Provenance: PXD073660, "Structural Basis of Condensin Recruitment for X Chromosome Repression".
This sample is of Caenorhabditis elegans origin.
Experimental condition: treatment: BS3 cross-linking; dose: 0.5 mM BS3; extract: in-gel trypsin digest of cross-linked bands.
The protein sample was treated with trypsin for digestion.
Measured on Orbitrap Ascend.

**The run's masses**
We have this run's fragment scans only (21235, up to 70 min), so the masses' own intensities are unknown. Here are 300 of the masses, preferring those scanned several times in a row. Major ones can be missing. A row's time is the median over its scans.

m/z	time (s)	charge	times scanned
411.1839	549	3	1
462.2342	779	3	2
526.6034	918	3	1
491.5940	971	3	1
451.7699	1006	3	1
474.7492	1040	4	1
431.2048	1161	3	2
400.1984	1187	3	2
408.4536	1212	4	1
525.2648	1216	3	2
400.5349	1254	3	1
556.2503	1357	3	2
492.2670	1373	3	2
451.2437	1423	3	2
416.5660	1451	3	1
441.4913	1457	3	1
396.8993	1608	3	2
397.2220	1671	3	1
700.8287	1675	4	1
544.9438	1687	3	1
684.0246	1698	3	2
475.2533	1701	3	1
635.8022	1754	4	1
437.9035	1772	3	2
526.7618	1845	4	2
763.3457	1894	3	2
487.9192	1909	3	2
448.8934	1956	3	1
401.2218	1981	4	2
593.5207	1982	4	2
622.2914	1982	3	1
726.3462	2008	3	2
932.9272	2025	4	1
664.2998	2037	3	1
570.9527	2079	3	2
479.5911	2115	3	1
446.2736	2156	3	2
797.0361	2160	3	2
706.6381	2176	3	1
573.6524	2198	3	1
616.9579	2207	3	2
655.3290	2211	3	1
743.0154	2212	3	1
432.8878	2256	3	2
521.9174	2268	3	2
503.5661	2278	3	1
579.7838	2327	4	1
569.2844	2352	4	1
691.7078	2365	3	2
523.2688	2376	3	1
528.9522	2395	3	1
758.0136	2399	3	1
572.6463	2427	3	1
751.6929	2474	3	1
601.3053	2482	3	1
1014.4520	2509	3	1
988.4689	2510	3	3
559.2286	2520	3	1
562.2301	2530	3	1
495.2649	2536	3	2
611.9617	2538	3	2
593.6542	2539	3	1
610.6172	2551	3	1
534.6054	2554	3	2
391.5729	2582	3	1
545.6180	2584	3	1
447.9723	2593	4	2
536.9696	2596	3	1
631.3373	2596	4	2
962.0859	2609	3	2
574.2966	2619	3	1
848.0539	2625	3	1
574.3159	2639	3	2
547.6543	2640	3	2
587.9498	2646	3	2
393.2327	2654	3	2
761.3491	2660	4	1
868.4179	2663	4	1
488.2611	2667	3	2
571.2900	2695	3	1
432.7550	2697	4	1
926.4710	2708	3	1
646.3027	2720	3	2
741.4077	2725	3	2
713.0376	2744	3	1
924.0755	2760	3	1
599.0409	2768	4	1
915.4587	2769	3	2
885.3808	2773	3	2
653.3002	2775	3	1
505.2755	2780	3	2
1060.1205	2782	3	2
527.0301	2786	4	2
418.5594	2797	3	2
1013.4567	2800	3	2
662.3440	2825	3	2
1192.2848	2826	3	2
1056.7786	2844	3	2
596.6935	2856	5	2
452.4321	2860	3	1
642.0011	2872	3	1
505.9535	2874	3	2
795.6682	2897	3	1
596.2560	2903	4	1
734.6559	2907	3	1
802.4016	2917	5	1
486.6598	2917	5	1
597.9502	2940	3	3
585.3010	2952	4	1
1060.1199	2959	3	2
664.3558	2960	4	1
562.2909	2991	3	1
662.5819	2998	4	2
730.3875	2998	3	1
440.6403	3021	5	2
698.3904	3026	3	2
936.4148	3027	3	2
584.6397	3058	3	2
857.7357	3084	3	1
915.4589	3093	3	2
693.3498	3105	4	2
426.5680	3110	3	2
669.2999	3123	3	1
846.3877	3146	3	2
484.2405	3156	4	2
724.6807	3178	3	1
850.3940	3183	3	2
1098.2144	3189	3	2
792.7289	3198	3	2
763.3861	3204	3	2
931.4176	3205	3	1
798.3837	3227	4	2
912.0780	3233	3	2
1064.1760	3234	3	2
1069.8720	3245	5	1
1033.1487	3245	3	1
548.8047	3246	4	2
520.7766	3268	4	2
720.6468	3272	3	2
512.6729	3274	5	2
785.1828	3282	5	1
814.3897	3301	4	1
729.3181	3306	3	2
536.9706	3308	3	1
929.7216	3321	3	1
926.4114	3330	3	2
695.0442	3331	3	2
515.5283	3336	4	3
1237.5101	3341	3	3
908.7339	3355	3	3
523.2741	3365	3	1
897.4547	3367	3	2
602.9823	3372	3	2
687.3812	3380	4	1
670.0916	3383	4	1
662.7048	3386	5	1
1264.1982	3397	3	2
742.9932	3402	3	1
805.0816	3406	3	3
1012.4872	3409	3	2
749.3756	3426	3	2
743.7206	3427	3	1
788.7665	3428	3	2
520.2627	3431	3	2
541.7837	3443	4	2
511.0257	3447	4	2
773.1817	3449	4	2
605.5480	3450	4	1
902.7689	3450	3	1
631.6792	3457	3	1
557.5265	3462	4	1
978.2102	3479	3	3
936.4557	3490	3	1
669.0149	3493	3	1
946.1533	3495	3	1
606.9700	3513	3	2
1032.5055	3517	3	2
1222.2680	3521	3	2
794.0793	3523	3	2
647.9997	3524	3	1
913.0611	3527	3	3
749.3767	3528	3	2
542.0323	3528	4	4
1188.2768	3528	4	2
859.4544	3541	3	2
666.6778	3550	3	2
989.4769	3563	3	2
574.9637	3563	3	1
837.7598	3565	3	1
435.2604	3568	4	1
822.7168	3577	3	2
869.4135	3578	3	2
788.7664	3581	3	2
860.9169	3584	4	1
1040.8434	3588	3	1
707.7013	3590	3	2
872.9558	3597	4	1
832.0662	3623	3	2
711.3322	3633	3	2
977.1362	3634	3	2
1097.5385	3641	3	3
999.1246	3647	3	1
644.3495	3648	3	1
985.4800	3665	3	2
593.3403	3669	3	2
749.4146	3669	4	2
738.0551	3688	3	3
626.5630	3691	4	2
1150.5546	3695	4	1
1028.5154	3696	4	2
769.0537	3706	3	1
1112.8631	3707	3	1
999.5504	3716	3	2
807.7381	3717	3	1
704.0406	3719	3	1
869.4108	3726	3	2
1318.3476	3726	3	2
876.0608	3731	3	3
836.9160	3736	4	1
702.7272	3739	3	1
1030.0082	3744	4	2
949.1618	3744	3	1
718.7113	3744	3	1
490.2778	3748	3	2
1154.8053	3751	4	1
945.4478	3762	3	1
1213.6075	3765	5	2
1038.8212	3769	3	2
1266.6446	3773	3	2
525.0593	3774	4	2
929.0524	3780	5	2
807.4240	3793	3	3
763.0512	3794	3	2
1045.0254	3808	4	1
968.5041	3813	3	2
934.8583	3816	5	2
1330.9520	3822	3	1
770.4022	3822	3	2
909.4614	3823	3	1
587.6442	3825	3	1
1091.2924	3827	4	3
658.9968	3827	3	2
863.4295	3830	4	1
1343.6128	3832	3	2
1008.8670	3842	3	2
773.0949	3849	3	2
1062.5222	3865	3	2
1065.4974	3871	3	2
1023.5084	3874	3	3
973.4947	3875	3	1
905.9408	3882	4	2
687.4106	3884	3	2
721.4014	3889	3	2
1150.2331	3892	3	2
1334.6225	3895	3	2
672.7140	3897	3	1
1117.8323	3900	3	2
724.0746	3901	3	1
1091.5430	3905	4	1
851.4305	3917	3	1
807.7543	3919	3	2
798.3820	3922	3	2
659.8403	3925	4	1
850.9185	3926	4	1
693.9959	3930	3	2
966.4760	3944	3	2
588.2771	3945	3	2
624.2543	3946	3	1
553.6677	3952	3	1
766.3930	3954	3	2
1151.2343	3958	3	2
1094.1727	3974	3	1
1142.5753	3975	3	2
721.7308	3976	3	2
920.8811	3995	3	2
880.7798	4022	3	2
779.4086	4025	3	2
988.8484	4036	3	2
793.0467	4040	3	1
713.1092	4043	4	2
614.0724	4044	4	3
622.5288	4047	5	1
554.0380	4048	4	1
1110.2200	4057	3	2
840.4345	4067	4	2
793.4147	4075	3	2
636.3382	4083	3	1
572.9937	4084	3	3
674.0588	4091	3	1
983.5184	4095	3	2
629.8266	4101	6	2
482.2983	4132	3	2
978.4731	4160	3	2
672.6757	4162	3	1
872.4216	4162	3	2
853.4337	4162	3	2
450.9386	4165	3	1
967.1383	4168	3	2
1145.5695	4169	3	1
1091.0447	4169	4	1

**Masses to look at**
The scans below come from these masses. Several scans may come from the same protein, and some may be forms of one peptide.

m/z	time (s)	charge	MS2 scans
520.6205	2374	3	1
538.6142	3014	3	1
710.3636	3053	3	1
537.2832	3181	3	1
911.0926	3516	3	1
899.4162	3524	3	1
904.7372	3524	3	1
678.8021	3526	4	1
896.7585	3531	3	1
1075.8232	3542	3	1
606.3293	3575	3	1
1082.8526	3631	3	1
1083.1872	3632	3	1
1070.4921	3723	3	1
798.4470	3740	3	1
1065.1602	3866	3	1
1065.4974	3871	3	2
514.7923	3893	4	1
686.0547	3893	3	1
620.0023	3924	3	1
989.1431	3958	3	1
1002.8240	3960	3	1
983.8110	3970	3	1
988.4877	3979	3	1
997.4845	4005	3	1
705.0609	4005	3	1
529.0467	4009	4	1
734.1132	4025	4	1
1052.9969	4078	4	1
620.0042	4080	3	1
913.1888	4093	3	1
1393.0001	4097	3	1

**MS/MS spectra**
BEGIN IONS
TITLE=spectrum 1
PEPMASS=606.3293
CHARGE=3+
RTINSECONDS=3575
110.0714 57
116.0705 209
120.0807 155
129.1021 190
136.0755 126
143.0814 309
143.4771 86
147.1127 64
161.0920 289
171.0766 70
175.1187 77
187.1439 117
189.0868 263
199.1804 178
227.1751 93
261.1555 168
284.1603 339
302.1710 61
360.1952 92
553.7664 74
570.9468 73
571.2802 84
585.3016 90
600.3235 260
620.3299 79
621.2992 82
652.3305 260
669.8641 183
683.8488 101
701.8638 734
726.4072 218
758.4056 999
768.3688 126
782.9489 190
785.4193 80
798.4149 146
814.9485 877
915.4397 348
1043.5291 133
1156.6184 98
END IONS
Fragment matches: y12 2+ at 758.4056, y13 2+ at 814.9485, y11 2+ at 701.8638, y7 at 915.4397, b3-H2O at 284.1603, a2 at 161.0920, b2 at 189.0868, prec-H2O 3+ at 600.3235, y10 2+ at 652.3305, y12-CH4SO 2+ at 726.4072, y1-H2O at 129.1021, y13-CH4SO 2+ at 782.9489, y11-CH4SO 2+ at 669.8641, int II-CO at 199.1804, y2 at 261.1555, imm(F) at 120.0807, y8 at 1043.5291, y6 at 768.3688, y9 at 1156.6184, int II at 227.1751, int IVM[Oxidation] at 360.1952, y5 at 621.2992, y10-CH4SO 2+ at 620.3299, b2-H2O at 171.0766, y1 at 147.1127, b3 at 302.1710
Hits:
1. STIIVM[Oxidation]LKFFC[Carbamidomethyl]SINK | 0.99

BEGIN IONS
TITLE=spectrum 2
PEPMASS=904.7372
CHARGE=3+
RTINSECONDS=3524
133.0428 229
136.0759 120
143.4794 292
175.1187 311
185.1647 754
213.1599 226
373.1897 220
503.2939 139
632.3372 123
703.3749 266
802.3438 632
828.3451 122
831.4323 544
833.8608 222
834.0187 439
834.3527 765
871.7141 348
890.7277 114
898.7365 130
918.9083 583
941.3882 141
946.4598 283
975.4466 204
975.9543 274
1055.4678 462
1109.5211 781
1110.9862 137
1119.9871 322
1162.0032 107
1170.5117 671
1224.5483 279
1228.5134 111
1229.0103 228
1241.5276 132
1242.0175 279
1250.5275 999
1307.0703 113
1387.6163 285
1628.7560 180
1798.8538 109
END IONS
Fragment matches: -
Hits: no confident match

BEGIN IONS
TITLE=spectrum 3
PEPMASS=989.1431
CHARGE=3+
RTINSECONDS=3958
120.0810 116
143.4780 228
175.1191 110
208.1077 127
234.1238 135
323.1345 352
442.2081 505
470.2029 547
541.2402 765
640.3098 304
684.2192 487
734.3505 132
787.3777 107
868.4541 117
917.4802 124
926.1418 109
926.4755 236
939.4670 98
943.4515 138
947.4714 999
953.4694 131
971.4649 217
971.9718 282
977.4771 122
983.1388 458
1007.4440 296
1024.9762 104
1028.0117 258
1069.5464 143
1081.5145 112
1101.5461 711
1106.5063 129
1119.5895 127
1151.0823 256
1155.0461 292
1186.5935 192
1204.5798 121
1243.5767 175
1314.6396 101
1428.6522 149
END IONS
Fragment matches: b5-NH3 at 541.2402, b10-H2O at 1101.5461, b4-NH3 at 470.2029, prec-H2O 3+ at 983.1388, b3-NH3 at 323.1345, b6-NH3 at 640.3098, y20 2+ at 1155.0461, b17 2+ at 926.4755, b2-H2O at 208.1077, b8 at 917.4802, y21 2+ at 1204.5798, b16-NH3 2+ at 868.4541, imm(F) at 120.0810, y19 2+ at 1081.5145, y1 at 175.1191, b7-NH3 at 787.3777, y18 2+ at 1024.9762
Hits:
1. QPNFAVFLSDIVVNAHVSGEC[Carbamidomethyl]ETM[Dioxidation]LR | 0.35

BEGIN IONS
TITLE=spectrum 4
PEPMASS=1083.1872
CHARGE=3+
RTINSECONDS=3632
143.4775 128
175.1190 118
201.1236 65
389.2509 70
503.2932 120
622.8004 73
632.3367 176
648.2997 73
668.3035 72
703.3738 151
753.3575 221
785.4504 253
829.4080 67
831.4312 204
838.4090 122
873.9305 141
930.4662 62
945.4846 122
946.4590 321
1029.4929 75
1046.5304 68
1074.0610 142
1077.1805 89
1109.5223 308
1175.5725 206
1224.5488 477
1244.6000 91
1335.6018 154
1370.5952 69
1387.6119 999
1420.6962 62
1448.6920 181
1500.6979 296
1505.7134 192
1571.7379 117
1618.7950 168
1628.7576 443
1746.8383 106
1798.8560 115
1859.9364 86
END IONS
Fragment matches: y11 at 1387.6119, y10 at 1224.5488, y14 at 1628.7576, y8 at 946.4590, y9 at 1109.5223, y12 at 1500.6979, b7 at 785.4504, b13 2+ at 753.3575, b10 at 1175.5725, y7 at 831.4312, b13 at 1505.7134, b12 at 1448.6920, y5 at 632.3367, b14 at 1618.7950, b11 at 1335.6018, y6 at 703.3738, b16 2+ at 873.9305, b15 2+ at 838.4090, b8 at 945.4846, y4 at 503.2932, y1 at 175.1190, y13 at 1571.7379, y16 at 1798.8560, b16 at 1746.8383, prec-NH3 3+ at 1077.1805, b17 at 1859.9364, b11 2+ at 668.3035, y3 at 389.2509, y11-NH3 at 1370.5952, b9 at 1046.5304, b15-H2O 2+ at 829.4080, a2 at 201.1236, a12 at 1420.6962, b17 2+ at 930.4662
Hits:
1. DLSTRVLC[Carbamidomethyl]TEC[Carbamidomethyl]IGIGAIYDYDQAENTLR selected as M+1 | 0.99

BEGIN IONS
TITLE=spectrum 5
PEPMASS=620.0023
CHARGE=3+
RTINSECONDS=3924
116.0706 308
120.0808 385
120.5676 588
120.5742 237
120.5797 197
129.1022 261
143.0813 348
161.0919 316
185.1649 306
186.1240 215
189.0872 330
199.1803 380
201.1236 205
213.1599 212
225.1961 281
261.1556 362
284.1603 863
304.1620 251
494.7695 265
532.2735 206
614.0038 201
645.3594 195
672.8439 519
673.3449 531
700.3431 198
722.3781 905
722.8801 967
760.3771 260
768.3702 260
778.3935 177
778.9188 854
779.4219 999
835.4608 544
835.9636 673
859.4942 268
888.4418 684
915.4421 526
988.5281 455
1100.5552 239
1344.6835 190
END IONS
Compared with scan 1, this peptide measures about 41.02 Da heavier. Shared peaks include scan 1's b2, y2, y6 and y7. Moved by the same mass, divided by the ion's charge: that scan's y10 2+ to 672.8439, y11 2+ to 722.3781, y12 2+ to 778.9188, y13 2+ to 835.4608.
Fragment matches: y12 2+ M+1 at 779.4219, y11 2+ M+1 at 722.8801, y11 2+ at 722.3781, b3-H2O at 284.1603, y12 2+ at 778.9188, y13 2+ M+1 at 835.9636, y13 2+ at 835.4608, y10 2+ M+1 at 673.3449, y7 at 915.4421, y10 2+ at 672.8439, imm(F) at 120.0808, y2 at 261.1556, b2 at 189.0872, a2 at 161.0919, int IV-CO at 185.1649, y1-H2O at 129.1022, y6 at 768.3702, y8 at 1100.5552, int IV at 213.1599, int SI at 201.1236, prec-H2O 3+ at 614.0038, b6 at 645.3594, y10 at 1344.6835
Hits:
1. STIIVMLK[Carbamidomethyl]FFC[Carbamidomethyl]SINK | 0.90

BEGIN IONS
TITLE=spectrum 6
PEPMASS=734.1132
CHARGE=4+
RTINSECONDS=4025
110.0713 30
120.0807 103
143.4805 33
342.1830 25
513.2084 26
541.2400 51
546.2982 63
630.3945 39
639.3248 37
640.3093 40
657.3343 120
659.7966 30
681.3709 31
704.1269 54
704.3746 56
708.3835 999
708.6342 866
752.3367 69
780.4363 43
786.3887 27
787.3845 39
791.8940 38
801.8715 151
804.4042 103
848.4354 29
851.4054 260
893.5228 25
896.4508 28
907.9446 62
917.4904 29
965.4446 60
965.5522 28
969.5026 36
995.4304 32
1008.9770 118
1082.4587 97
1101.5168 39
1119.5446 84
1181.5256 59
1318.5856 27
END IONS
Fragment matches: y15 2+ at 851.4054, y14 2+ at 801.8715, b6 at 657.3343, y18 2+ at 1008.9770, b7 at 804.4042, imm(F) at 120.0807, y9 at 1082.4587, b10 at 1119.5446, y13 2+ at 752.3367, y16 2+ at 907.9446, y10 at 1181.5256, b5-NH3 at 541.2400, b6-NH3 at 640.3093, b6-H2O at 639.3248, y8 at 995.4304, y11 2+ at 659.7966, imm(H) at 110.0713, b8 at 917.4904, y11 at 1318.5856, b7-H2O at 786.3887
Hits:
1. QPNFAVFLSDIVVNAHVSGEC[Carbamidomethyl]ETMLR | 0.90

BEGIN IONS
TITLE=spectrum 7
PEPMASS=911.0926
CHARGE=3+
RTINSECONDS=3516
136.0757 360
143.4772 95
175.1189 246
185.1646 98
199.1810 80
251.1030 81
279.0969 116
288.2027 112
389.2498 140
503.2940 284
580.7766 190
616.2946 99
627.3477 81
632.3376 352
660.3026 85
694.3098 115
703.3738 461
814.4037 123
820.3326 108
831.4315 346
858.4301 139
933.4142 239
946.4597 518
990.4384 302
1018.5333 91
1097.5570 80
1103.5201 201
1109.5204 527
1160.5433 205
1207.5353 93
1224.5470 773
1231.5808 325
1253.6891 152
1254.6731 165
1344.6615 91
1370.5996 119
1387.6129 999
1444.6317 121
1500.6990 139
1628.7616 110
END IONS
Fragment matches: y11 at 1387.6129, y10 at 1224.5470, y9 at 1109.5204, y8 at 946.4597, y6 at 703.3738, imm(Y) at 136.0757, y5 at 632.3376, y7 at 831.4315, b11 at 1231.5808, b8 at 990.4384, y4 at 503.2940, y1 at 175.1189, b7 at 933.4142, b10 at 1160.5433, b9 at 1103.5201, y3 at 389.2498, y12 at 1500.6990, y7-NH3 at 814.4037, int YD at 279.0969, y11 2+ at 694.3098, y2 at 288.2027, y14 at 1628.7616, b6 at 820.3326, a2 at 185.1646, b12 at 1344.6615, b5 at 660.3026, int YD-CO at 251.1030
Hits:
1. VLC[Carbamidomethyl]TE[Carbamidomethyl]C[Carbamidomethyl]IGIGAIYDYDQAENTLR | 0.50
2. [Carbamidomethyl]-VLC[Carbamidomethyl]TEC[Carbamidomethyl]IGIGAIYDYDQAENTLR | 0.20
Positional isomers that this scan does not fully resolve.

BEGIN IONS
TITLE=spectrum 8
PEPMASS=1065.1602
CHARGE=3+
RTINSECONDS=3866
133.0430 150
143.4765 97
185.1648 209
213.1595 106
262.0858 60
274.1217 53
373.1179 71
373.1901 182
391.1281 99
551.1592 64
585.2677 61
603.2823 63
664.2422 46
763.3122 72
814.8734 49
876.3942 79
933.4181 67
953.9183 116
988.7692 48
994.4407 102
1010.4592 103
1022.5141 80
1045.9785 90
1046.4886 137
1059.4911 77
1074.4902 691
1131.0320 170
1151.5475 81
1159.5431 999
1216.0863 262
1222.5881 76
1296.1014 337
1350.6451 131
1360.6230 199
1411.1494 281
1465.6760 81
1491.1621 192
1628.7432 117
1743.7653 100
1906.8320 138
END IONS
Fragment matches: y20 2+ at 1159.5431, y18 2+ at 1074.4902, y22 2+ at 1296.1014, y24 2+ at 1411.1494, y21 2+ at 1216.0863, a2 at 185.1648, y23 2+ at 1360.6230, y25 2+ at 1491.1621, b3 at 373.1901, y19 2+ at 1131.0320, imm(C(cam)) at 133.0430, y15 at 1906.8320, y17 2+ M+1 at 1046.4886, y11 at 1350.6451, y13 at 1628.7432, y15 2+ at 953.9183, b2 at 213.1595, y16 2+ at 1010.4592, y25 3+ at 994.4407, y14 at 1743.7653, int C[Carbamidomethyl]TE at 391.1281, y17 2+ at 1045.9785, y12 at 1465.6760, y9 at 1151.5475, y8 at 1022.5141, b7 at 876.3942, prec-NH3 3+ at 1059.4911, y10 at 1222.5881, b6 at 763.3122, int C[Carbamidomethyl]TE-H2O at 373.1179, b8 at 933.4181, int C[Carbamidomethyl]TEC[Carbamidomethyl] at 551.1592, b5 at 603.2823, b5-H2O at 585.2677, int C[Carbamidomethyl]T at 262.0858, int LC[Carbamidomethyl] at 274.1217, y13 2+ at 814.8734
Hits:
1. VLC[Carbamidomethyl]TEC[Carbamidomethyl]IGIGAIYDYDQAENTLREMMK | 0.99

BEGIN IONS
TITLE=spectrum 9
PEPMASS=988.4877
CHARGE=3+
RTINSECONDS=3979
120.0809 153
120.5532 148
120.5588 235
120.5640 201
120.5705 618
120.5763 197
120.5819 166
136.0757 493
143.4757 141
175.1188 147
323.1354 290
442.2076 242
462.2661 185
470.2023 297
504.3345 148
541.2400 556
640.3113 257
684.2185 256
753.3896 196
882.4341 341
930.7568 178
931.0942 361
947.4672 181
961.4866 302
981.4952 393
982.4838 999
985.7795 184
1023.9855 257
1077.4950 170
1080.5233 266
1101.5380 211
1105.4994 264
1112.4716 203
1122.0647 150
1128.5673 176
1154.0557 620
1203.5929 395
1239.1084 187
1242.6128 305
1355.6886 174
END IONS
Fragment matches: prec-H2O 3+ at 982.4838, y20 2+ at 1154.0557, b5-NH3 at 541.2400, y21 2+ at 1203.5929, b18-NH3 2+ at 961.4866, b4-NH3 at 470.2023, b3-NH3 at 323.1354, y19 2+ at 1080.5233, b6-NH3 at 640.3113, y18 2+ at 1023.9855, b10-H2O at 1101.5380, y9 at 1112.4716, y22 2+ at 1239.1084, imm(F) at 120.0809, y20-CH4SO 2+ at 1122.0647, y1 at 175.1188
Hits:
1. QPNFAVFLSDIVVNAHVSGE[Methyl]C[Carbamidomethyl]ETM[Oxidation]LR | 0.20
2. QPNFAVFLSDIVVNAHVSGEC[Carbamidomethyl]E[Methyl]TM[Oxidation]LR | 0.20
Positional isomers that this scan does not fully resolve.

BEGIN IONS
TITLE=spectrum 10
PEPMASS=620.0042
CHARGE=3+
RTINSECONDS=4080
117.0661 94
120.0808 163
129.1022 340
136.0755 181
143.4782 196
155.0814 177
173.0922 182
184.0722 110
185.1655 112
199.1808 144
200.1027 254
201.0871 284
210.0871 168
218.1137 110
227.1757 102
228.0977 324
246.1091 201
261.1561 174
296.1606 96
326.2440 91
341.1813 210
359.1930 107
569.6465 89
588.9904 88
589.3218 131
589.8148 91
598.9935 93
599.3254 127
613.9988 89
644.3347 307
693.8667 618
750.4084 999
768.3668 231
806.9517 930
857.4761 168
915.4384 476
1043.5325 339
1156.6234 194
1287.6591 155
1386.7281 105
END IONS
The same precursor as scan 5, but 3 min later. A modification may sit on another residue here, which would move the fragments between the two sites. The peaks in common include that scan's y2, y6 and y7.
Fragment matches: y12 2+ at 750.4084, y13 2+ at 806.9517, y11 2+ at 693.8667, y7 at 915.4384, y1-H2O at 129.1022, y8 at 1043.5325, b2-H2O at 228.0977, y10 2+ at 644.3347, y6 at 768.3668, b3-H2O at 341.1813, b2 at 246.1091, y9 at 1156.6234, y2 at 261.1561, y14 2+ at 857.4761, imm(F) at 120.0808, y10 at 1287.6591, int II-CO at 199.1808, a2 at 218.1137, b3 at 359.1930, y11 at 1386.7281, int II at 227.1757, a1 at 117.0661, int IIV at 326.2440, prec-H2O 3+ at 613.9988
Hits:
1. [Carbamidomethyl]-STIIVMLKFFC[Carbamidomethyl]SINK | 0.60

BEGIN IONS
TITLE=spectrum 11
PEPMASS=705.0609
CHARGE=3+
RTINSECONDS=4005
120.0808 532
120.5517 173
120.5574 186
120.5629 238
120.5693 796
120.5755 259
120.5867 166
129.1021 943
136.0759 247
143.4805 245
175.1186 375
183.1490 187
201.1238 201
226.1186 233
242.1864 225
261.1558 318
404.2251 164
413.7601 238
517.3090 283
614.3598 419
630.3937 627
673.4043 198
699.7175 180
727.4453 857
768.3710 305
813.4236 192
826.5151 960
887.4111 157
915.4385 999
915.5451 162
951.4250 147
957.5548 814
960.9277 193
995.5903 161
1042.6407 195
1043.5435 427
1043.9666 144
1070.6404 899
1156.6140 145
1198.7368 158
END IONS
Fragment matches: y7 at 915.4385, b7 at 826.5151, a1 at 129.1021, b9 at 1070.6404, b6 at 727.4453, b8 at 957.5548, imm(F) at 120.0808, y8 at 1043.5435, b5 at 614.3598, y2 at 261.1558, y6 at 768.3710, b7 2+ at 413.7601, int LK at 242.1864, int SI at 201.1238, b11 2+ at 673.4043, a9 at 1042.6407, b10 at 1198.7368, y9 at 1156.6140
Hits:
1. [Carbamidomethyl]-VRSTIIVMLKFFC[Carbamidomethyl]SINK | 0.40

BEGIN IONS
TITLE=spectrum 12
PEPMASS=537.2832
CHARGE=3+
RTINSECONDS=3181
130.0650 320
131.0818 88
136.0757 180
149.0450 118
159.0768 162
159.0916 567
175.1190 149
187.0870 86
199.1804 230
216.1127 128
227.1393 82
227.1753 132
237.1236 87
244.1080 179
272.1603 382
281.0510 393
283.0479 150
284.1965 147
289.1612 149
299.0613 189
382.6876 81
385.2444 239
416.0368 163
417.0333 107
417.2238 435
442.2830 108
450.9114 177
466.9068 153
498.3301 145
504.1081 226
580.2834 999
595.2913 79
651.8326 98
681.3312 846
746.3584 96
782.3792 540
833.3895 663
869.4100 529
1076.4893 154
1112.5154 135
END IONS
Fragment matches: y4 at 580.2834, y5 at 681.3312, imm(W) at 159.0916, y6 at 782.3792, y7 at 869.4100, y3 at 417.2238, b3 at 272.1603, b4 at 385.2444, int IL-CO at 199.1804, imm(Y) at 136.0757, int GW at 244.1080, b2 at 159.0768, y2 at 289.1612, y1 at 175.1190, int GIL at 284.1965, b5 at 498.3301, y9 at 1112.5154, int IL at 227.1753, int GW-CO at 216.1127, a2 at 131.0818, y6-H2O 2+ at 382.6876
Hits:
1. TGILLGWSTTYQNR | 0.99

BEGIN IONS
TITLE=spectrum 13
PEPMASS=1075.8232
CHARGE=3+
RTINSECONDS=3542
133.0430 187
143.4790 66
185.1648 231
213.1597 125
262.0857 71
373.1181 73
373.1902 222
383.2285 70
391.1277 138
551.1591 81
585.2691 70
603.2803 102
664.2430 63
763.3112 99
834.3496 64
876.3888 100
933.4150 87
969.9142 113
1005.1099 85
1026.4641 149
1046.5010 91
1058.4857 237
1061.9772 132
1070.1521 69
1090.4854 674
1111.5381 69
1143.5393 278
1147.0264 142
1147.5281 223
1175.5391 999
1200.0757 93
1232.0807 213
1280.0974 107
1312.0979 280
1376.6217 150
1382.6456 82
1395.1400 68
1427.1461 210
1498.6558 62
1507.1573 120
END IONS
Against scan 8, this peptide measures about 31.99 Da heavier. The peaks in common include that scan's b2, b3, b5, b6, b7 and b8. Moved by the same mass, divided by the ion's charge: that scan's y11 to 1382.6456, y15 2+ to 969.9142, y16 2+ to 1026.4641, y17 2+ to 1061.9772, y18 2+ to 1090.4854.
Fragment matches: y20 2+ at 1175.5391, y18 2+ at 1090.4854, y22 2+ at 1312.0979, y20-CH4SO 2+ at 1143.5393, y18-CH4SO 2+ at 1058.4857, a2 at 185.1648, y19 2+ M+1 at 1147.5281, b3 at 373.1902, y21 2+ at 1232.0807, y24 2+ at 1427.1461, imm(C(cam)) at 133.0430, y23 2+ at 1376.6217, y16 2+ at 1026.4641, y19 2+ at 1147.0264, int C[Carbamidomethyl]TE at 391.1277, y17 2+ at 1061.9772, b2 at 213.1597, y25 2+ at 1507.1573, y15 2+ at 969.9142, y22-CH4SO 2+ at 1280.0974, b5 at 603.2803, b7 at 876.3888, b6 at 763.3112, y21-CH4SO 2+ at 1200.0757, b9 at 1046.5010, b8 at 933.4150, y25 3+ at 1005.1099, y11 at 1382.6456, int C[Carbamidomethyl]TEC[Carbamidomethyl] at 551.1591, int C[Carbamidomethyl]TE-H2O at 373.1181, int C[Carbamidomethyl]T at 262.0857, b5-H2O at 585.2691, prec-NH3 3+ at 1070.1521, y24-CH4SO 2+ at 1395.1400, y25-NH3 2+ at 1498.6558
Hits:
1. VLC[Carbamidomethyl]TEC[Carbamidomethyl]IGIGAIYDYDQAENTLREM[Oxidation]M[Oxidation]K | 0.90

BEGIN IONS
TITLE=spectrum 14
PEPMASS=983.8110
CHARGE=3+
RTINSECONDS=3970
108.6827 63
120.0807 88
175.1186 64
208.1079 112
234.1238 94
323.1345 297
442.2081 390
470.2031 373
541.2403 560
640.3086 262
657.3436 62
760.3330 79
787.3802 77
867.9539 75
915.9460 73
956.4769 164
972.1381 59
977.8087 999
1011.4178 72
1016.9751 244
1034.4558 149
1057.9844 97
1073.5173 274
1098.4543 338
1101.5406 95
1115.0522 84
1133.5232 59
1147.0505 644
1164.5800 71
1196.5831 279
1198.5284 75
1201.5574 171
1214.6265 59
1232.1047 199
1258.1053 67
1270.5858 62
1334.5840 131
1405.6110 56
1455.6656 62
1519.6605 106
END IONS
Relative to scan 6, the neutral mass is about 15.99 Da heavier. Shifted by that mass, divided by the ion's charge: that scan's y8 to 1011.4178, y9 to 1098.4543, y11 to 1334.5840, y13 2+ to 760.3330, y16 2+ to 915.9460.
Fragment matches: prec-H2O 3+ at 977.8087, y20 2+ at 1147.0505, b5-NH3 at 541.2403, b4-NH3 at 470.2031, y9 at 1098.4543, b3-NH3 at 323.1345, y21 2+ at 1196.5831, y19 2+ at 1073.5173, b6-NH3 at 640.3086, y18 2+ at 1016.9751, y22 2+ at 1232.1047, y9-CH4SO at 1034.4558, y11 at 1334.5840, b2-H2O at 208.1079, y13 at 1519.6605, b10-H2O at 1101.5406, imm(F) at 120.0807, y20-CH4SO 2+ at 1115.0522, y13 2+ at 760.3330, b7-NH3 at 787.3802, b16-H2O 2+ at 867.9539, y16 2+ at 915.9460, y8 at 1011.4178, y21-CH4SO 2+ at 1164.5800, b23 2+ at 1258.1053, y1 at 175.1186, y13-CH4SO at 1455.6656, y11-CH4SO at 1270.5858, b11-H2O at 1214.6265, y10-CH4SO at 1133.5232, y12 at 1405.6110
Hits:
1. QPNFAVFLSDIVVNAHVSGEC[Carbamidomethyl]ETM[Oxidation]LR | 0.99

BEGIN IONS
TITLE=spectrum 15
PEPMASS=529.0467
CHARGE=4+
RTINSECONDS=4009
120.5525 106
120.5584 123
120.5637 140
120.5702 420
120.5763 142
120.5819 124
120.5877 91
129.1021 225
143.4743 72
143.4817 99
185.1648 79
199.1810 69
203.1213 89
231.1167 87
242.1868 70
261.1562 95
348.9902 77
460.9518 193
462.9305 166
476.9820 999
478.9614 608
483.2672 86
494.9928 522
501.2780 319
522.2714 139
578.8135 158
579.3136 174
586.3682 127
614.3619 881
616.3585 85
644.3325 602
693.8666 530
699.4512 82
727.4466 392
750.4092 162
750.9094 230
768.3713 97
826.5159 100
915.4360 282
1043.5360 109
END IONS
Against scan 5, this peptide measures about 255.17 Da heavier. Shared peaks include scan 5's y2, y6 and y7.
Fragment matches: b5 at 614.3619, y10 2+ at 644.3325, y11 2+ at 693.8666, b6 at 727.4466, b4 at 501.2780, y7 at 915.4360, y12 2+ M+1 at 750.9094, a1 at 129.1021, y9 2+ M+1 at 579.3136, y12 2+ at 750.4092, y9 2+ at 578.8135, y8 2+ at 522.2714, a5 at 586.3682, y8 at 1043.5360, b7 at 826.5159, y6 at 768.3713, y2 at 261.1562, int VM-CO at 203.1213, int VM at 231.1167, b4-H2O at 483.2672, a6 at 699.4512, int LK at 242.1868
Hits:
1. [Carbamidomethyl]-VRSTIIVMLKFFC[Carbamidomethyl]SINK | 0.60

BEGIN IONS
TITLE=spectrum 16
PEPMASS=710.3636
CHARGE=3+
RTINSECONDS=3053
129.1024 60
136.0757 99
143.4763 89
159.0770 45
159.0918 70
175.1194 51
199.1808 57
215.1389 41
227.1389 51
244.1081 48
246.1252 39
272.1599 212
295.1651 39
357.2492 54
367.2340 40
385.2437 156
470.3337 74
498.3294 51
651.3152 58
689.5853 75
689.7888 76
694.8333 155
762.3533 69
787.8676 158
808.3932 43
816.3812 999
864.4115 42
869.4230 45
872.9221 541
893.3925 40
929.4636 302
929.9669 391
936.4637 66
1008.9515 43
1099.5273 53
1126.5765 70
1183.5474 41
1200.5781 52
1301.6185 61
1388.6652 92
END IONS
Relative to scan 12, the neutral mass is about 519.24 Da heavier. Shared peaks include scan 12's b2, b3, b4 and b5. Shifted by that mass: scan 12's y3 to 936.4637 (y7 here), y4 to 1099.5273 (y8 here), y5 to 1200.5781 (y9 here), y6 to 1301.6185 (y10 here), y7 to 1388.6652 (y11 here).
Fragment matches: y13 2+ at 816.3812, y14 2+ at 872.9221, y15 2+ M+1 at 929.9669, y15 2+ at 929.4636, b3 at 272.1599, y12 2+ at 787.8676, b4 at 385.2437, y11 2+ at 694.8333, imm(Y) at 136.0757, y11 at 1388.6652, a5 at 470.3337, imm(W) at 159.0918, y7 at 936.4637, y10 at 1301.6185, y1-H2O at 129.1024, y10 2+ at 651.3152, a4 at 357.2492, y8 at 1099.5273, y9 at 1200.5781, b5 at 498.3294, int GW at 244.1081, b15-NH3 2+ at 869.4230, b2 at 159.0770, y14-NH3 2+ at 864.4115, y9-NH3 at 1183.5474, b4-H2O at 367.2340
Hits:
1. TGILLGWSTTYQNRYNNK | 0.99

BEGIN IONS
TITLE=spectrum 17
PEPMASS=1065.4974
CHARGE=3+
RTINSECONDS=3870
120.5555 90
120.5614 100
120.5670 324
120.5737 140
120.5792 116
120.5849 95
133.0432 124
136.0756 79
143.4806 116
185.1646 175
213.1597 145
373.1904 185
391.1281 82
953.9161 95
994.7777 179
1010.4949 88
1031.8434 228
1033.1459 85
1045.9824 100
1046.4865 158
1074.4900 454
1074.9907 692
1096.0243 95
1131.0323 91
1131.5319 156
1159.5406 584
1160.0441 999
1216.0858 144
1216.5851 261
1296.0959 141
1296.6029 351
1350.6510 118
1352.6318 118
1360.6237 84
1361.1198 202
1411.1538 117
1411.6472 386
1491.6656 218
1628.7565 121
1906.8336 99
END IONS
Fragment matches: y20 2+ M+1 at 1160.0441, y18 2+ M+1 at 1074.9907, y20 2+ at 1159.5406, y18 2+ at 1074.4900, y24 2+ M+1 at 1411.6472, y22 2+ M+1 at 1296.6029, y21 2+ M+1 at 1216.5851, y23 2+ M+1 at 1361.1198, b3 at 373.1904, a2 at 185.1646, y17 2+ M+1 at 1046.4865, y19 2+ M+1 at 1131.5319, b2 at 213.1597, y21 2+ at 1216.0858, y22 2+ at 1296.0959, imm(C(cam)) at 133.0432, y11 at 1350.6510, y24 2+ at 1411.1538, y17 2+ at 1045.9824, y15 at 1906.8336, y15 2+ at 953.9161, y19 2+ at 1131.0323, y23 2+ at 1360.6237, int C[Carbamidomethyl]TE at 391.1281, imm(Y) at 136.0756
Hits:
1. VLC[Carbamidomethyl]TEC[Carbamidomethyl]IGIGAIYDYDQAENTLREMMK selected as M+1 | 0.90

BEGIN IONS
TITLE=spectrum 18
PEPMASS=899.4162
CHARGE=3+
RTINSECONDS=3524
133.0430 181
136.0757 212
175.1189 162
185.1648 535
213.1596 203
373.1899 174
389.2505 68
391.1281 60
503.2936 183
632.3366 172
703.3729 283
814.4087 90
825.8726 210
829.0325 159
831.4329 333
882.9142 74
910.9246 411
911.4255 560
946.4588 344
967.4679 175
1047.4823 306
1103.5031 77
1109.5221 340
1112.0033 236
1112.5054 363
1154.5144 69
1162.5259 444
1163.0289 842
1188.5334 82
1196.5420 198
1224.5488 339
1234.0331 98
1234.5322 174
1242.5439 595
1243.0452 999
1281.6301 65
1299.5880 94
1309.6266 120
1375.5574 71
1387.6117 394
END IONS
Fragment matches: -
Hits: none found

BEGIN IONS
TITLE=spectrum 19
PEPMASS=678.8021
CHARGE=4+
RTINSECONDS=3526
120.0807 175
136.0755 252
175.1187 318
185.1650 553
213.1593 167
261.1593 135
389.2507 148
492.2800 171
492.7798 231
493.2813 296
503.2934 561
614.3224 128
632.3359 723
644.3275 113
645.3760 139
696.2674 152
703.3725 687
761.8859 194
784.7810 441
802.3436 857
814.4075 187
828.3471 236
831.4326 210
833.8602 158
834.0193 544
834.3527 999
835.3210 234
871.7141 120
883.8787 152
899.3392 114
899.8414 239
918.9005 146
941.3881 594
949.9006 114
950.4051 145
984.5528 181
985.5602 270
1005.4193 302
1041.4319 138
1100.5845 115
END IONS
Fragment matches: y5 at 632.3359, y6 at 703.3725, y4 at 503.2934, a2 at 185.1650, y1 at 175.1187, imm(Y) at 136.0755, y7 at 831.4326, y7-NH3 at 814.4075, b2 at 213.1593, y14 2+ at 833.8602, y3 at 389.2507, y16 2+ at 918.9005, y5-H2O at 614.3224
Hits:
1. VLC[Carbamidomethyl]TEC[Carbamidomethyl]IGIGAIYDYDQAENTLR with a calcium ion in place of two protons (+37.947 Da) (unlocalised) | 0.40

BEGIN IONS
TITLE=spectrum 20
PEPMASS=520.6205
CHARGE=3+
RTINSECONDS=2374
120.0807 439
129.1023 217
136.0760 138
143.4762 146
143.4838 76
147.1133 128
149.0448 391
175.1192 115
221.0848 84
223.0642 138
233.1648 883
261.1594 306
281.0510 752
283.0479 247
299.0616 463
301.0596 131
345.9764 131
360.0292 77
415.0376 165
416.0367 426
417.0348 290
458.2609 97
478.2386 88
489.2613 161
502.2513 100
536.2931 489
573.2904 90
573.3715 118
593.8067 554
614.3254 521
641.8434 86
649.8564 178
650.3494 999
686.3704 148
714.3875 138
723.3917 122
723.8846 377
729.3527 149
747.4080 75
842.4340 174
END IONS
Fragment matches: y11 2+ at 650.3494, a2 at 233.1648, y10 2+ at 593.8067, y5 at 614.3254, y9 2+ at 536.2931, imm(F) at 120.0807, y12 2+ at 723.8846, b2 at 261.1594, y1-H2O at 129.1023, y7 at 842.4340, y6 at 729.3527, y1 at 147.1133, int LN[Deamidated]TK at 458.2609, b5-NH3 at 573.2904
Hits:
1. LFLN[Deamidated]TKIDPNQQK | 0.99

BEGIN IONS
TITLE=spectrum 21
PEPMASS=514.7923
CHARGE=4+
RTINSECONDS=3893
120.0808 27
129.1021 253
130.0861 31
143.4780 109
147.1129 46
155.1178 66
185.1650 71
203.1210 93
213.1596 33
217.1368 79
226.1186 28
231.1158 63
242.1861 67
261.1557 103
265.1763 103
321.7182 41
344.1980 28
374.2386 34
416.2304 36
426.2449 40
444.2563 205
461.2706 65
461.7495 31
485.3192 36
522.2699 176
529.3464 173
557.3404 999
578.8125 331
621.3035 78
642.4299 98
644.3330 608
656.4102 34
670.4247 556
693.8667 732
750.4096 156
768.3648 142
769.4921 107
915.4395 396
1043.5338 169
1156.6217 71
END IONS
Against scan 5, the neutral mass is about 198.16 Da heavier. Recurring here: that scan's y2, y6 and y7.
Fragment matches: b5 at 557.3404, y11 2+ at 693.8667, y10 2+ at 644.3330, b6 at 670.4247, y7 at 915.4395, y9 2+ at 578.8125, y1-H2O at 129.1021, b4 at 444.2563, y8 2+ at 522.2699, a5 at 529.3464, y8 at 1043.5338, y12 2+ at 750.4096, y6 at 768.3648, b7 at 769.4921, y2 at 261.1557, a6 at 642.4299, int VM-CO at 203.1210, y5 at 621.3035, y9 at 1156.6217, int IV-CO at 185.1650, int LK at 242.1861, y4 at 461.2706, int VM at 231.1158, y1 at 147.1129, b4-H2O at 426.2449, y3 at 374.2386, int IV at 213.1596, y1-NH3 at 130.0861, int IVM at 344.1980, b2-NH3 2+ at 120.0808
Hits:
1. VRSTIIVMLKFFC[Carbamidomethyl]SINK | 0.99

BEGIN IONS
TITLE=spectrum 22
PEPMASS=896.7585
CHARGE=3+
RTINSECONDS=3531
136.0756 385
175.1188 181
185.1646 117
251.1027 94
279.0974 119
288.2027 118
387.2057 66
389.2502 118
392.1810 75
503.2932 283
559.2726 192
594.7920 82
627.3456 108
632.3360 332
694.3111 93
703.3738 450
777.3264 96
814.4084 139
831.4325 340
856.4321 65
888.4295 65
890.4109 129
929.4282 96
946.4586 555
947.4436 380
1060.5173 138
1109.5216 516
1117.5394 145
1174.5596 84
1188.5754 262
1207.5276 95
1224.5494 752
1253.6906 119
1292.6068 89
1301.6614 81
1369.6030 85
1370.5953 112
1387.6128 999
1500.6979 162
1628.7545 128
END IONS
Fragment matches: y11 at 1387.6128, y10 at 1224.5494, y8 at 946.4586, y9 at 1109.5216, y6 at 703.3738, imm(Y) at 136.0756, y7 at 831.4325, y5 at 632.3360, y4 at 503.2932, b11 at 1188.5754, y1 at 175.1188, y12 at 1500.6979, b10 at 1117.5394, y7-NH3 at 814.4084, b9 at 1060.5173, b7 at 890.4109, y14 at 1628.7545, int YD at 279.0974, y3 at 389.2502, y2 at 288.2027, a2 at 185.1646, y11-NH3 at 1370.5953, b8-H2O at 929.4282, b6 at 777.3264, y10-NH3 at 1207.5276, int YD-CO at 251.1027, y11 2+ at 694.3111, y11-H2O at 1369.6030, b12 at 1301.6614, int IYD at 392.1810, b3 at 387.2057
Hits:
1. VLC[Propionamide]TEC[Carbamidomethyl]IGIGAIYDYDQAENTLR | 0.70

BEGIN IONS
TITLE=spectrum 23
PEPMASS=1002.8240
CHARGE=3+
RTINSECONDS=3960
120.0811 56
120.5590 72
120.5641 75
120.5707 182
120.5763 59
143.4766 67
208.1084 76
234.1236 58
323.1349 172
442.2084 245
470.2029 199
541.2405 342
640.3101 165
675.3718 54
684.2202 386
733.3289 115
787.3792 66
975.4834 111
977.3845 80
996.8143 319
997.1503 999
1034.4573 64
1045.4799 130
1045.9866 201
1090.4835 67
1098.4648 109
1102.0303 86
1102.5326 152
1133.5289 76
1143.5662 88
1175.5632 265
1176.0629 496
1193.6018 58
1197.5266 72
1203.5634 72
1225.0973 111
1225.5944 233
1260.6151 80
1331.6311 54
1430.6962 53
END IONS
Fragment matches: prec-NH3 3+ at 997.1503, y20 2+ M+1 at 1176.0629, b5-NH3 at 541.2405, prec-H2O 3+ at 996.8143, y20 2+ at 1175.5632, y21 2+ M+1 at 1225.5944, y18 2+ M+1 at 1045.9866, b4-NH3 at 470.2029, b3-NH3 at 323.1349, b6-NH3 at 640.3101, y19 2+ M+1 at 1102.5326, y18 2+ at 1045.4799, y21 2+ at 1225.0973, y9 at 1098.4648, y20-CH4SO 2+ at 1143.5662, y19 2+ at 1102.0303, y22 2+ at 1260.6151, b2-H2O at 208.1084, y10-CH4SO at 1133.5289, y10 at 1197.5266, b7-NH3 at 787.3792, y9-CH4SO at 1034.4573, imm(F) at 120.0811, y25-H2O 2+ at 1430.6962
Hits:
1. QPNFAVFLSDIVVNAH[Carbamidomethyl]VSGEC[Carbamidomethyl]ETM[Oxidation]LR | 0.30
2. QPNFAVFLSD[Carbamidomethyl]IVVNAHVSGEC[Carbamidomethyl]ETM[Oxidation]LR | 0.05
Positional isomers that this scan does not fully resolve.

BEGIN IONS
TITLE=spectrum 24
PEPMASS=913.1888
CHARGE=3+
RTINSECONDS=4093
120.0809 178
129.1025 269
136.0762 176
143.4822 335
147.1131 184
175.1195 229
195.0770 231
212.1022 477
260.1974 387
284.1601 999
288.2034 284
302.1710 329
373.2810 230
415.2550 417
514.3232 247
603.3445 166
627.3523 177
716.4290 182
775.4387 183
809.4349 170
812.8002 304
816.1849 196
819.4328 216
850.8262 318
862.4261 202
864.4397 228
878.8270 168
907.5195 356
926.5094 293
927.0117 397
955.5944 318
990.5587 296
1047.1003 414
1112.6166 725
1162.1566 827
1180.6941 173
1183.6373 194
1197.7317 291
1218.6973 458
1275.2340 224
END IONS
Relative to scan 5, the neutral mass is about 879.56 Da heavier. Shifted by that mass, divided by the ion's charge: scan 5's y10 2+ to 1112.6166 (y18 2+ here), y11 2+ to 1162.1566 (y19 2+ here), y12 2+ to 1218.6973 (y20 2+ here), y13 2+ to 1275.2340 (y21 2+ here).
Fragment matches: b3-H2O at 284.1601, y19 2+ at 1162.1566, y18 2+ at 1112.6166, y20 2+ at 1218.6973, b4 at 415.2550, y17 2+ at 1047.1003, y15 2+ M+1 at 927.0117, y2 at 260.1974, prec-NH3 3+ at 907.5195, b3 at 302.1710, y8 at 955.5944, y20 3+ at 812.8002, y16 2+ at 990.5587, y15 2+ at 926.5094, y10 at 1197.7317, y1-H2O at 129.1025, b5 at 514.3232, y3 at 373.2810, y21 2+ at 1275.2340, b14-NH3 2+ at 819.4328, y1 at 147.1131, imm(F) at 120.0809, b6-H2O at 627.3523
Hits:
1. STIIVMLKFFC[Carbamidomethyl]SINKNNQLLLIK | 0.99

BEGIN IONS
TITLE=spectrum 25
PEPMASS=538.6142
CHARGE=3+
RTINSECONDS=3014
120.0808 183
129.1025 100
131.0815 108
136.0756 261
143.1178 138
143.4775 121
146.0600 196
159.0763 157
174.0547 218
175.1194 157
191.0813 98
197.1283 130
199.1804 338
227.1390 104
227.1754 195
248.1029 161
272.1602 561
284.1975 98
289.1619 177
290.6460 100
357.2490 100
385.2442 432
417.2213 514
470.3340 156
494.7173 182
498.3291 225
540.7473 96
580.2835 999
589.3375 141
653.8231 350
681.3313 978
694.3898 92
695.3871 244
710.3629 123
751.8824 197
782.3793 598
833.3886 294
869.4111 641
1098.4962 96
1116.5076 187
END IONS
Compared with scan 12, this peptide measures about 3.99 Da heavier. Shared peaks include that scan's b5, y1, y2, y3, y4, y5, y6 and y7. Moved by the same mass: scan 12's y9 to 1116.5076.
Fragment matches: y4 at 580.2835, y5 at 681.3313, y7 at 869.4111, y6 at 782.3793, b3 at 272.1602, y3 at 417.2213, b4 at 385.2442, int IL-CO at 199.1804, imm(Y) at 136.0756, b5 at 498.3291, int IL at 227.1754, y9 at 1116.5076, y2 at 289.1619, int GW[Trp->Kynurenin] at 248.1029, b2 at 159.0763, y1 at 175.1194, a5 at 470.3340, a2 at 131.0815, y4 2+ at 290.6460, a4 at 357.2490, int GIL at 284.1975, y9-H2O at 1098.4962
Hits:
1. TGILLGW[Trp->Kynurenin]STTYQNR | 0.90

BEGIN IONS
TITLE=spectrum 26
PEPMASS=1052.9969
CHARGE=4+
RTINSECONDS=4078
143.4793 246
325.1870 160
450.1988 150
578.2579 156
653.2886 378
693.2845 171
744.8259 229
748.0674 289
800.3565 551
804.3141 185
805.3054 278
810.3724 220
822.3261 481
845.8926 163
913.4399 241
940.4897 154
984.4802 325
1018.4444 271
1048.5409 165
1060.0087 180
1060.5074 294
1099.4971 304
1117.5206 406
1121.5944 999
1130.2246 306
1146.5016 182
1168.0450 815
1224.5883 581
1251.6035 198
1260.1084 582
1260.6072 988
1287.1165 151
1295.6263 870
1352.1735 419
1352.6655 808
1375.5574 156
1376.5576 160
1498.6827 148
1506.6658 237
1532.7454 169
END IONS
Fragment matches: y22 2+ M+1 at 1260.6072, y23 2+ at 1295.6263, y20 2+ at 1168.0450, y24 2+ M+1 at 1352.6655, y22 2+ at 1260.1084, y21 2+ at 1224.5883, y6 at 800.3565, b7 at 822.3261, y24 2+ at 1352.1735, y19 2+ at 1117.5206, y5 at 653.2886, y8 at 984.4802, y9 at 1099.4971, y18 2+ M+1 at 1060.5074, b7-NH3 at 805.3054, b9 at 1018.4444, y7 at 913.4399, b13 at 1506.6658, y22-NH3 2+ at 1251.6035, b7-H2O at 804.3141, b10 at 1146.5016, y18 2+ at 1060.0087, b6 at 693.2845, b12-H2O M+1 at 1376.5576, int PVQ at 325.1870, b5 at 578.2579, b12-H2O at 1375.5574, y23-NH3 2+ at 1287.1165, b4 at 450.1988, y13 at 1498.6827
Hits:
1. SFNTQDEPVQC[Carbamidomethyl]SLIAALTDIQIEHGDQVDALFSW[Dioxidation]NSK | 0.85

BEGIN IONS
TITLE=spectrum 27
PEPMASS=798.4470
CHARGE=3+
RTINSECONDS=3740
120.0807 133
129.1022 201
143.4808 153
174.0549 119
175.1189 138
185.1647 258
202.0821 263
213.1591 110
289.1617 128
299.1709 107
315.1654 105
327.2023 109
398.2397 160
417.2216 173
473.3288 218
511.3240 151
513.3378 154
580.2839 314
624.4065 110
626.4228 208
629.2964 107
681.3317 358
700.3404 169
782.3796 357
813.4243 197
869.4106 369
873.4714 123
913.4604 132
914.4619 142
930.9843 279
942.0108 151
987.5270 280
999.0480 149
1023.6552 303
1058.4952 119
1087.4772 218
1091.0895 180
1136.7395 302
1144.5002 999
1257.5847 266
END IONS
Compared with scan 12, this peptide measures about 783.49 Da heavier. Recurring here: scan 12's y1, y2, y3, y4, y5, y6 and y7.
Fragment matches: y9 at 1144.5002, y7 at 869.4106, y5 at 681.3317, y6 at 782.3796, y4 at 580.2839, b10 at 1023.6552, b11 at 1136.7395, y10 at 1257.5847, a2 at 185.1647, y8 at 1087.4772, y19 2+ at 1091.0895, y3 at 417.2216, b4 at 398.2397, b5 at 511.3240, y16 2+ at 942.0108, y1 at 175.1189, y2 at 289.1617, b6 at 624.4065, b2 at 213.1591, b3 at 327.2023, int LNA at 299.1709, y10 2+ at 629.2964
Hits:
1. VLNALLKTGILLGW[Dioxidation]STTYQNR | 0.90

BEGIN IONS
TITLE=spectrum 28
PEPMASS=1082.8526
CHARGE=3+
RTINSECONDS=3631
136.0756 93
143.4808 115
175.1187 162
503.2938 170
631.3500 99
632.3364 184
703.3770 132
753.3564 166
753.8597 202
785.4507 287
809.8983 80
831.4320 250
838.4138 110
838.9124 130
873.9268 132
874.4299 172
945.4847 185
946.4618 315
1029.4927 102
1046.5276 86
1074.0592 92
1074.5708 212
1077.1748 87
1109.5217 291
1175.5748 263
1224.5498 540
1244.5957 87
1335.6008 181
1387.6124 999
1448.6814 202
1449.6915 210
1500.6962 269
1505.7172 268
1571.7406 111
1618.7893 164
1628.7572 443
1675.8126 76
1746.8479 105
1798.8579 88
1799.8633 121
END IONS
Fragment matches: y11 at 1387.6124, y10 at 1224.5498, y14 at 1628.7572, y8 at 946.4618, y9 at 1109.5217, b7 at 785.4507, y12 at 1500.6962, b13 at 1505.7172, b10 at 1175.5748, y7 at 831.4320, b12 M+1 at 1449.6915, b13 2+ M+1 at 753.8597, b12 at 1448.6814, b8 at 945.4847, y5 at 632.3364, b11 at 1335.6008, b16 2+ M+1 at 874.4299, y4 at 503.2938, b13 2+ at 753.3564, b14 at 1618.7893, y1 at 175.1187, b16 2+ at 873.9268, y6 at 703.3770, b15 2+ M+1 at 838.9124, y16 M+1 at 1799.8633, y13 at 1571.7406, b15 2+ at 838.4138, b16 at 1746.8479, b9-NH3 at 1029.4927, imm(Y) at 136.0756, y16 at 1798.8579, prec-NH3 3+ at 1077.1748, b9 at 1046.5276, b14 2+ at 809.8983, b15 at 1675.8126
Hits:
1. DLSTRVLC[Carbamidomethyl]TEC[Carbamidomethyl]IGIGAIYDYDQAENTLR | 0.99

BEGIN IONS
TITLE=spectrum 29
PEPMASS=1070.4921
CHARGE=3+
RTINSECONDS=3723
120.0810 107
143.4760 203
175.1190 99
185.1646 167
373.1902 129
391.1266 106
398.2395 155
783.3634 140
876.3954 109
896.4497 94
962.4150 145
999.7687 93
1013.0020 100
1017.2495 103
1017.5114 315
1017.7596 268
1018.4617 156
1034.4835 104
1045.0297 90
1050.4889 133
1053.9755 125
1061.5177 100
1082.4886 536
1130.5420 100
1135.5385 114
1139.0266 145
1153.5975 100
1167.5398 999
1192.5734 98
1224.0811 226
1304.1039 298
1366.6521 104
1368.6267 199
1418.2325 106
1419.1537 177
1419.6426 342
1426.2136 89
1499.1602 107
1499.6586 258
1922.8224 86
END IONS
Compared with scan 13, the neutral mass is about 15.99 Da lighter. Recurring here: that scan's b3 and b7. Moved by the same mass, divided by the ion's charge: that scan's y11 to 1366.6521, y16 2+ to 1018.4617, y17 2+ to 1053.9755, y18 2+ to 1082.4886, y19 2+ to 1139.0266.
Fragment matches: y9 at 1167.5398, y18 2+ at 1082.4886, y22 2+ at 1304.1039, y25 2+ M+1 at 1499.6586, y21 2+ at 1224.0811, y23 2+ at 1368.6267, y24 2+ at 1419.1537, a2 at 185.1646, y16 2+ at 1018.4617, y19 2+ at 1139.0266, y18-CH4SO 2+ at 1050.4889, b3 at 373.1902, y17 2+ at 1053.9755, b7 at 876.3954, y25 2+ at 1499.1602, int C[Carbamidomethyl]TE at 391.1266, y11 at 1366.6521, y25 3+ at 999.7687, y15 at 1922.8224
Hits:
1. VLC[Carbamidomethyl]TEC[Carbamidomethyl]IGIGAIYDYDQAENTLREM[Oxidation]MK | 0.50
2. VLC[Carbamidomethyl]TEC[Carbamidomethyl]IGIGAIYDYDQAENTLREMM[Oxidation]K | 0.45
Positional isomers that this scan does not fully resolve.

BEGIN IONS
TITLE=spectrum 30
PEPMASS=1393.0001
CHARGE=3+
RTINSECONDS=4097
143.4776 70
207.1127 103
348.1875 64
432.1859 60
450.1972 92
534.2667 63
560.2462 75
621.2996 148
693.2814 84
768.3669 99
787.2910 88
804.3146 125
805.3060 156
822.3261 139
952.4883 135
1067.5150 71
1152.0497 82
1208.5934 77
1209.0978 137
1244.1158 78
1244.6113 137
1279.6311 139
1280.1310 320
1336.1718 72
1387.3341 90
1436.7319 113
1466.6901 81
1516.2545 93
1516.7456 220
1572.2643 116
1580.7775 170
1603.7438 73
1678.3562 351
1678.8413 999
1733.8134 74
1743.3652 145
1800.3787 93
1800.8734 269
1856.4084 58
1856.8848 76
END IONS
Against scan 26, this peptide measures about 31.98 Da lighter. Recurring here: scan 26's b4, b6 and b7. Moved by the same mass: that scan's y5 to 621.2996, y6 to 768.3669, y8 to 952.4883, y9 to 1067.5150, y13 to 1466.6901.
Fragment matches: y23 2+ M+1 at 1280.1310, y32 2+ M+1 at 1800.8734, y27 2+ M+1 at 1516.7456, b7-NH3 at 805.3060, y5 at 621.2996, b7 at 822.3261, y23 2+ at 1279.6311, y22 2+ M+1 at 1244.6113, y21 2+ M+1 at 1209.0978, y8 at 952.4883, b7-H2O at 804.3146, a2 at 207.1127, y6 at 768.3669, y27 2+ at 1516.2545, y32 2+ at 1800.3787, b4 at 450.1972, prec-NH3 3+ at 1387.3341, b6 at 693.2814, y20 2+ at 1152.0497, y13 at 1466.6901, y22 2+ at 1244.1158, y21 2+ at 1208.5934, b17-H2O at 1856.8848, b5-H2O at 560.2462, y14 at 1603.7438, y24 2+ at 1336.1718, y9 at 1067.5150, y3 at 348.1875, y4 at 534.2667, b4-H2O at 432.1859
Hits:
1. SFNTQDEPVQC[Carbamidomethyl]SLIAALTDIQIEHGDQVDALFSWNSK | 0.99

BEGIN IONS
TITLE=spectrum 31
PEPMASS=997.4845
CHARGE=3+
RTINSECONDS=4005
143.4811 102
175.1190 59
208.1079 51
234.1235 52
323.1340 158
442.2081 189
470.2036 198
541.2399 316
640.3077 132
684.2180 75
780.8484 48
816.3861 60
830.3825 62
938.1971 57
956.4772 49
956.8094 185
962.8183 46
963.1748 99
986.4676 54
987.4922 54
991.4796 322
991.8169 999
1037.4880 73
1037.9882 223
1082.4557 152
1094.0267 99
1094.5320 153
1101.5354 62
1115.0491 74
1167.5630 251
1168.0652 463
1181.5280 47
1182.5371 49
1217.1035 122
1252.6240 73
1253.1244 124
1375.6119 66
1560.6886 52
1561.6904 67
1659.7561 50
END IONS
Fragment matches: prec-NH3 3+ at 991.8169, y20 2+ M+1 at 1168.0652, prec-H2O 3+ at 991.4796, b5-NH3 at 541.2399, y20 2+ at 1167.5630, b4-NH3 at 470.2036, b3-NH3 at 323.1340, y19 2+ M+1 at 1094.5320, y9 at 1082.4557, b6-NH3 at 640.3077, y22 2+ M+1 at 1253.1244, y21 2+ at 1217.1035, y19 2+ at 1094.0267, y18 2+ at 1037.4880, y22 2+ at 1252.6240, y13 M+1 at 1561.6904, y11 at 1375.6119, y14 2+ at 830.3825, b10-H2O at 1101.5354, y1 at 175.1190, b9-NH3 at 987.4922, y13 at 1560.6886, b2-H2O at 208.1079, y14 at 1659.7561, y10 M+1 at 1182.5371, y13 2+ at 780.8484, y10 at 1181.5280
Hits:
1. QPNFAVFLSDIVVNAH[Carbamidomethyl]VSGEC[Carbamidomethyl]ETMLR | 0.40

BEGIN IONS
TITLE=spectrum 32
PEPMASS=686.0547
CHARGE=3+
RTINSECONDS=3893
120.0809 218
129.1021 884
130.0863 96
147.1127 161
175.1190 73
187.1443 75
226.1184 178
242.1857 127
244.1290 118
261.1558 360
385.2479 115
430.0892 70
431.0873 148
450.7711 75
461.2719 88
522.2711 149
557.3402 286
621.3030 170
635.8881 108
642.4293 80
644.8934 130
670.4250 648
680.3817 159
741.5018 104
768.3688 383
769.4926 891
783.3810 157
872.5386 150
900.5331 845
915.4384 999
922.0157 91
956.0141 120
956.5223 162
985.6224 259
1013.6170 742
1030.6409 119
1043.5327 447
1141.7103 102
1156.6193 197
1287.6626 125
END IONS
The same neutral mass as scan 21, in a different charge state and at about the same time. The peaks in common include scan 21's y2, y4, y5, y6, y7, y8, y8 2+ and y9.
Fragment matches: y7 at 915.4384, b7 at 769.4926, y1-H2O at 129.1021, b8 at 900.5331, b9 at 1013.6170, b6 at 670.4250, y8 at 1043.5327, y6 at 768.3688, y2 at 261.1558, b5 at 557.3402, a9 at 985.6224, b2-NH3 2+ at 120.0809, y9 at 1156.6193, y5 at 621.3030, y1 at 147.1127, prec-NH3 3+ at 680.3817, a8 at 872.5386, y8 2+ at 522.2711, b11 2+ at 644.8934, int LK at 242.1857, y10 at 1287.6626, y2-NH3 at 244.1290, b7 2+ at 385.2479, b11-H2O 2+ at 635.8881, a7 at 741.5018, b10 at 1141.7103, y1-NH3 at 130.0863, y4 at 461.2719, a6 at 642.4293, b8 2+ at 450.7711
Hits:
1. VRSTIIVMLKFFC[Carbamidomethyl]SINK | 0.99

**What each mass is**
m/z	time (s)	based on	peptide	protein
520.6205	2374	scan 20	LFLN[Deamidated]TKIDPNQQK	capg-1
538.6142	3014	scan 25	TGILLGW[Trp->Kynurenin]STTYQNR	capg-1
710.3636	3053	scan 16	TGILLGWSTTYQNRYNNK	capg-1
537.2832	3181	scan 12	TGILLGWSTTYQNR	capg-1
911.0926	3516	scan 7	VLC[Carbamidomethyl]TE[Carbamidomethyl]C[Carbamidomethyl]IGIGAIYDYDQAENTLR (uncertain)	capg-1, if the peptide is right
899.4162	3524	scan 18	unlabelled	-
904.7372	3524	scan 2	unlabelled	-
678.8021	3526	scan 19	VLC[Carbamidomethyl]TEC[Carbamidomethyl]IGIGAIYDYDQAENTLR with a calcium ion in place of two protons (+37.947 Da) (unlocalised) (only a guess)	capg-1, if the peptide is right
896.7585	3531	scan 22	VLC[Propionamide]TEC[Carbamidomethyl]IGIGAIYDYDQAENTLR (uncertain)	capg-1, if the peptide is right
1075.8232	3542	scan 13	VLC[Carbamidomethyl]TEC[Carbamidomethyl]IGIGAIYDYDQAENTLREM[Oxidation]M[Oxidation]K	capg-1
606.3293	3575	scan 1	STIIVM[Oxidation]LKFFC[Carbamidomethyl]SINK	capg-1
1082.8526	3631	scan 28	DLSTRVLC[Carbamidomethyl]TEC[Carbamidomethyl]IGIGAIYDYDQAENTLR	capg-1
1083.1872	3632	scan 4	DLSTRVLC[Carbamidomethyl]TEC[Carbamidomethyl]IGIGAIYDYDQAENTLR selected as M+1	capg-1
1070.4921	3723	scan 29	VLC[Carbamidomethyl]TEC[Carbamidomethyl]IGIGAIYDYDQAENTLREM[Oxidation]MK (site uncertain)	capg-1
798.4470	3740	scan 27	VLNALLKTGILLGW[Dioxidation]STTYQNR	capg-1
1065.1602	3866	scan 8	VLC[Carbamidomethyl]TEC[Carbamidomethyl]IGIGAIYDYDQAENTLREMMK	capg-1
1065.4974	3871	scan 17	VLC[Carbamidomethyl]TEC[Carbamidomethyl]IGIGAIYDYDQAENTLREMMK selected as M+1	capg-1
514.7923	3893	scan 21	VRSTIIVMLKFFC[Carbamidomethyl]SINK	capg-1
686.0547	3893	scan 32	VRSTIIVMLKFFC[Carbamidomethyl]SINK	capg-1
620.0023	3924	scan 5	STIIVMLK[Carbamidomethyl]FFC[Carbamidomethyl]SINK	capg-1
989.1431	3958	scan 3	QPNFAVFLSDIVVNAHVSGEC[Carbamidomethyl]ETM[Dioxidation]LR (only a guess)	capg-1, if the peptide is right
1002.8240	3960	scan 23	QPNFAVFLSDIVVNAH[Carbamidomethyl]VSGEC[Carbamidomethyl]ETM[Oxidation]LR (only a guess)	capg-1, if the peptide is right
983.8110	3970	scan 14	QPNFAVFLSDIVVNAHVSGEC[Carbamidomethyl]ETM[Oxidation]LR	capg-1
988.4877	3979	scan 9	QPNFAVFLSDIVVNAHVSGE[Methyl]C[Carbamidomethyl]ETM[Oxidation]LR (only a guess)	capg-1, if the peptide is right
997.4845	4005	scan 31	QPNFAVFLSDIVVNAH[Carbamidomethyl]VSGEC[Carbamidomethyl]ETMLR (only a guess)	capg-1, if the peptide is right
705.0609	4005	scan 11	[Carbamidomethyl]-VRSTIIVMLKFFC[Carbamidomethyl]SINK (only a guess)	capg-1, if the peptide is right
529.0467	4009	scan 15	[Carbamidomethyl]-VRSTIIVMLKFFC[Carbamidomethyl]SINK (uncertain)	capg-1, if the peptide is right
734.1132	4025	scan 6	QPNFAVFLSDIVVNAHVSGEC[Carbamidomethyl]ETMLR	capg-1
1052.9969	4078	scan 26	SFNTQDEPVQC[Carbamidomethyl]SLIAALTDIQIEHGDQVDALFSW[Dioxidation]NSK	capg-1
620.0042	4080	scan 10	[Carbamidomethyl]-STIIVMLKFFC[Carbamidomethyl]SINK (uncertain)	capg-1, if the peptide is right
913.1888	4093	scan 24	STIIVMLKFFC[Carbamidomethyl]SINKNNQLLLIK	capg-1
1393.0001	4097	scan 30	SFNTQDEPVQC[Carbamidomethyl]SLIAALTDIQIEHGDQVDALFSWNSK	capg-1

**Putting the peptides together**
- Scans 1, 4, 5, 6, 8, 12, 13, 14, 16, 17, 20, 21, 24, 25, 26, 27, 28, 29, 30 and 32: 11 peptides of Condensin complex subunit capg-1 (capg-1, G5EFJ4). These scans cover residues 697-721, 730-824, 832-844 and 868-892 of its 1153 residues. Scans 3, 7, 9, 10, 11, 15, 19, 22, 23 and 31 may belong here too.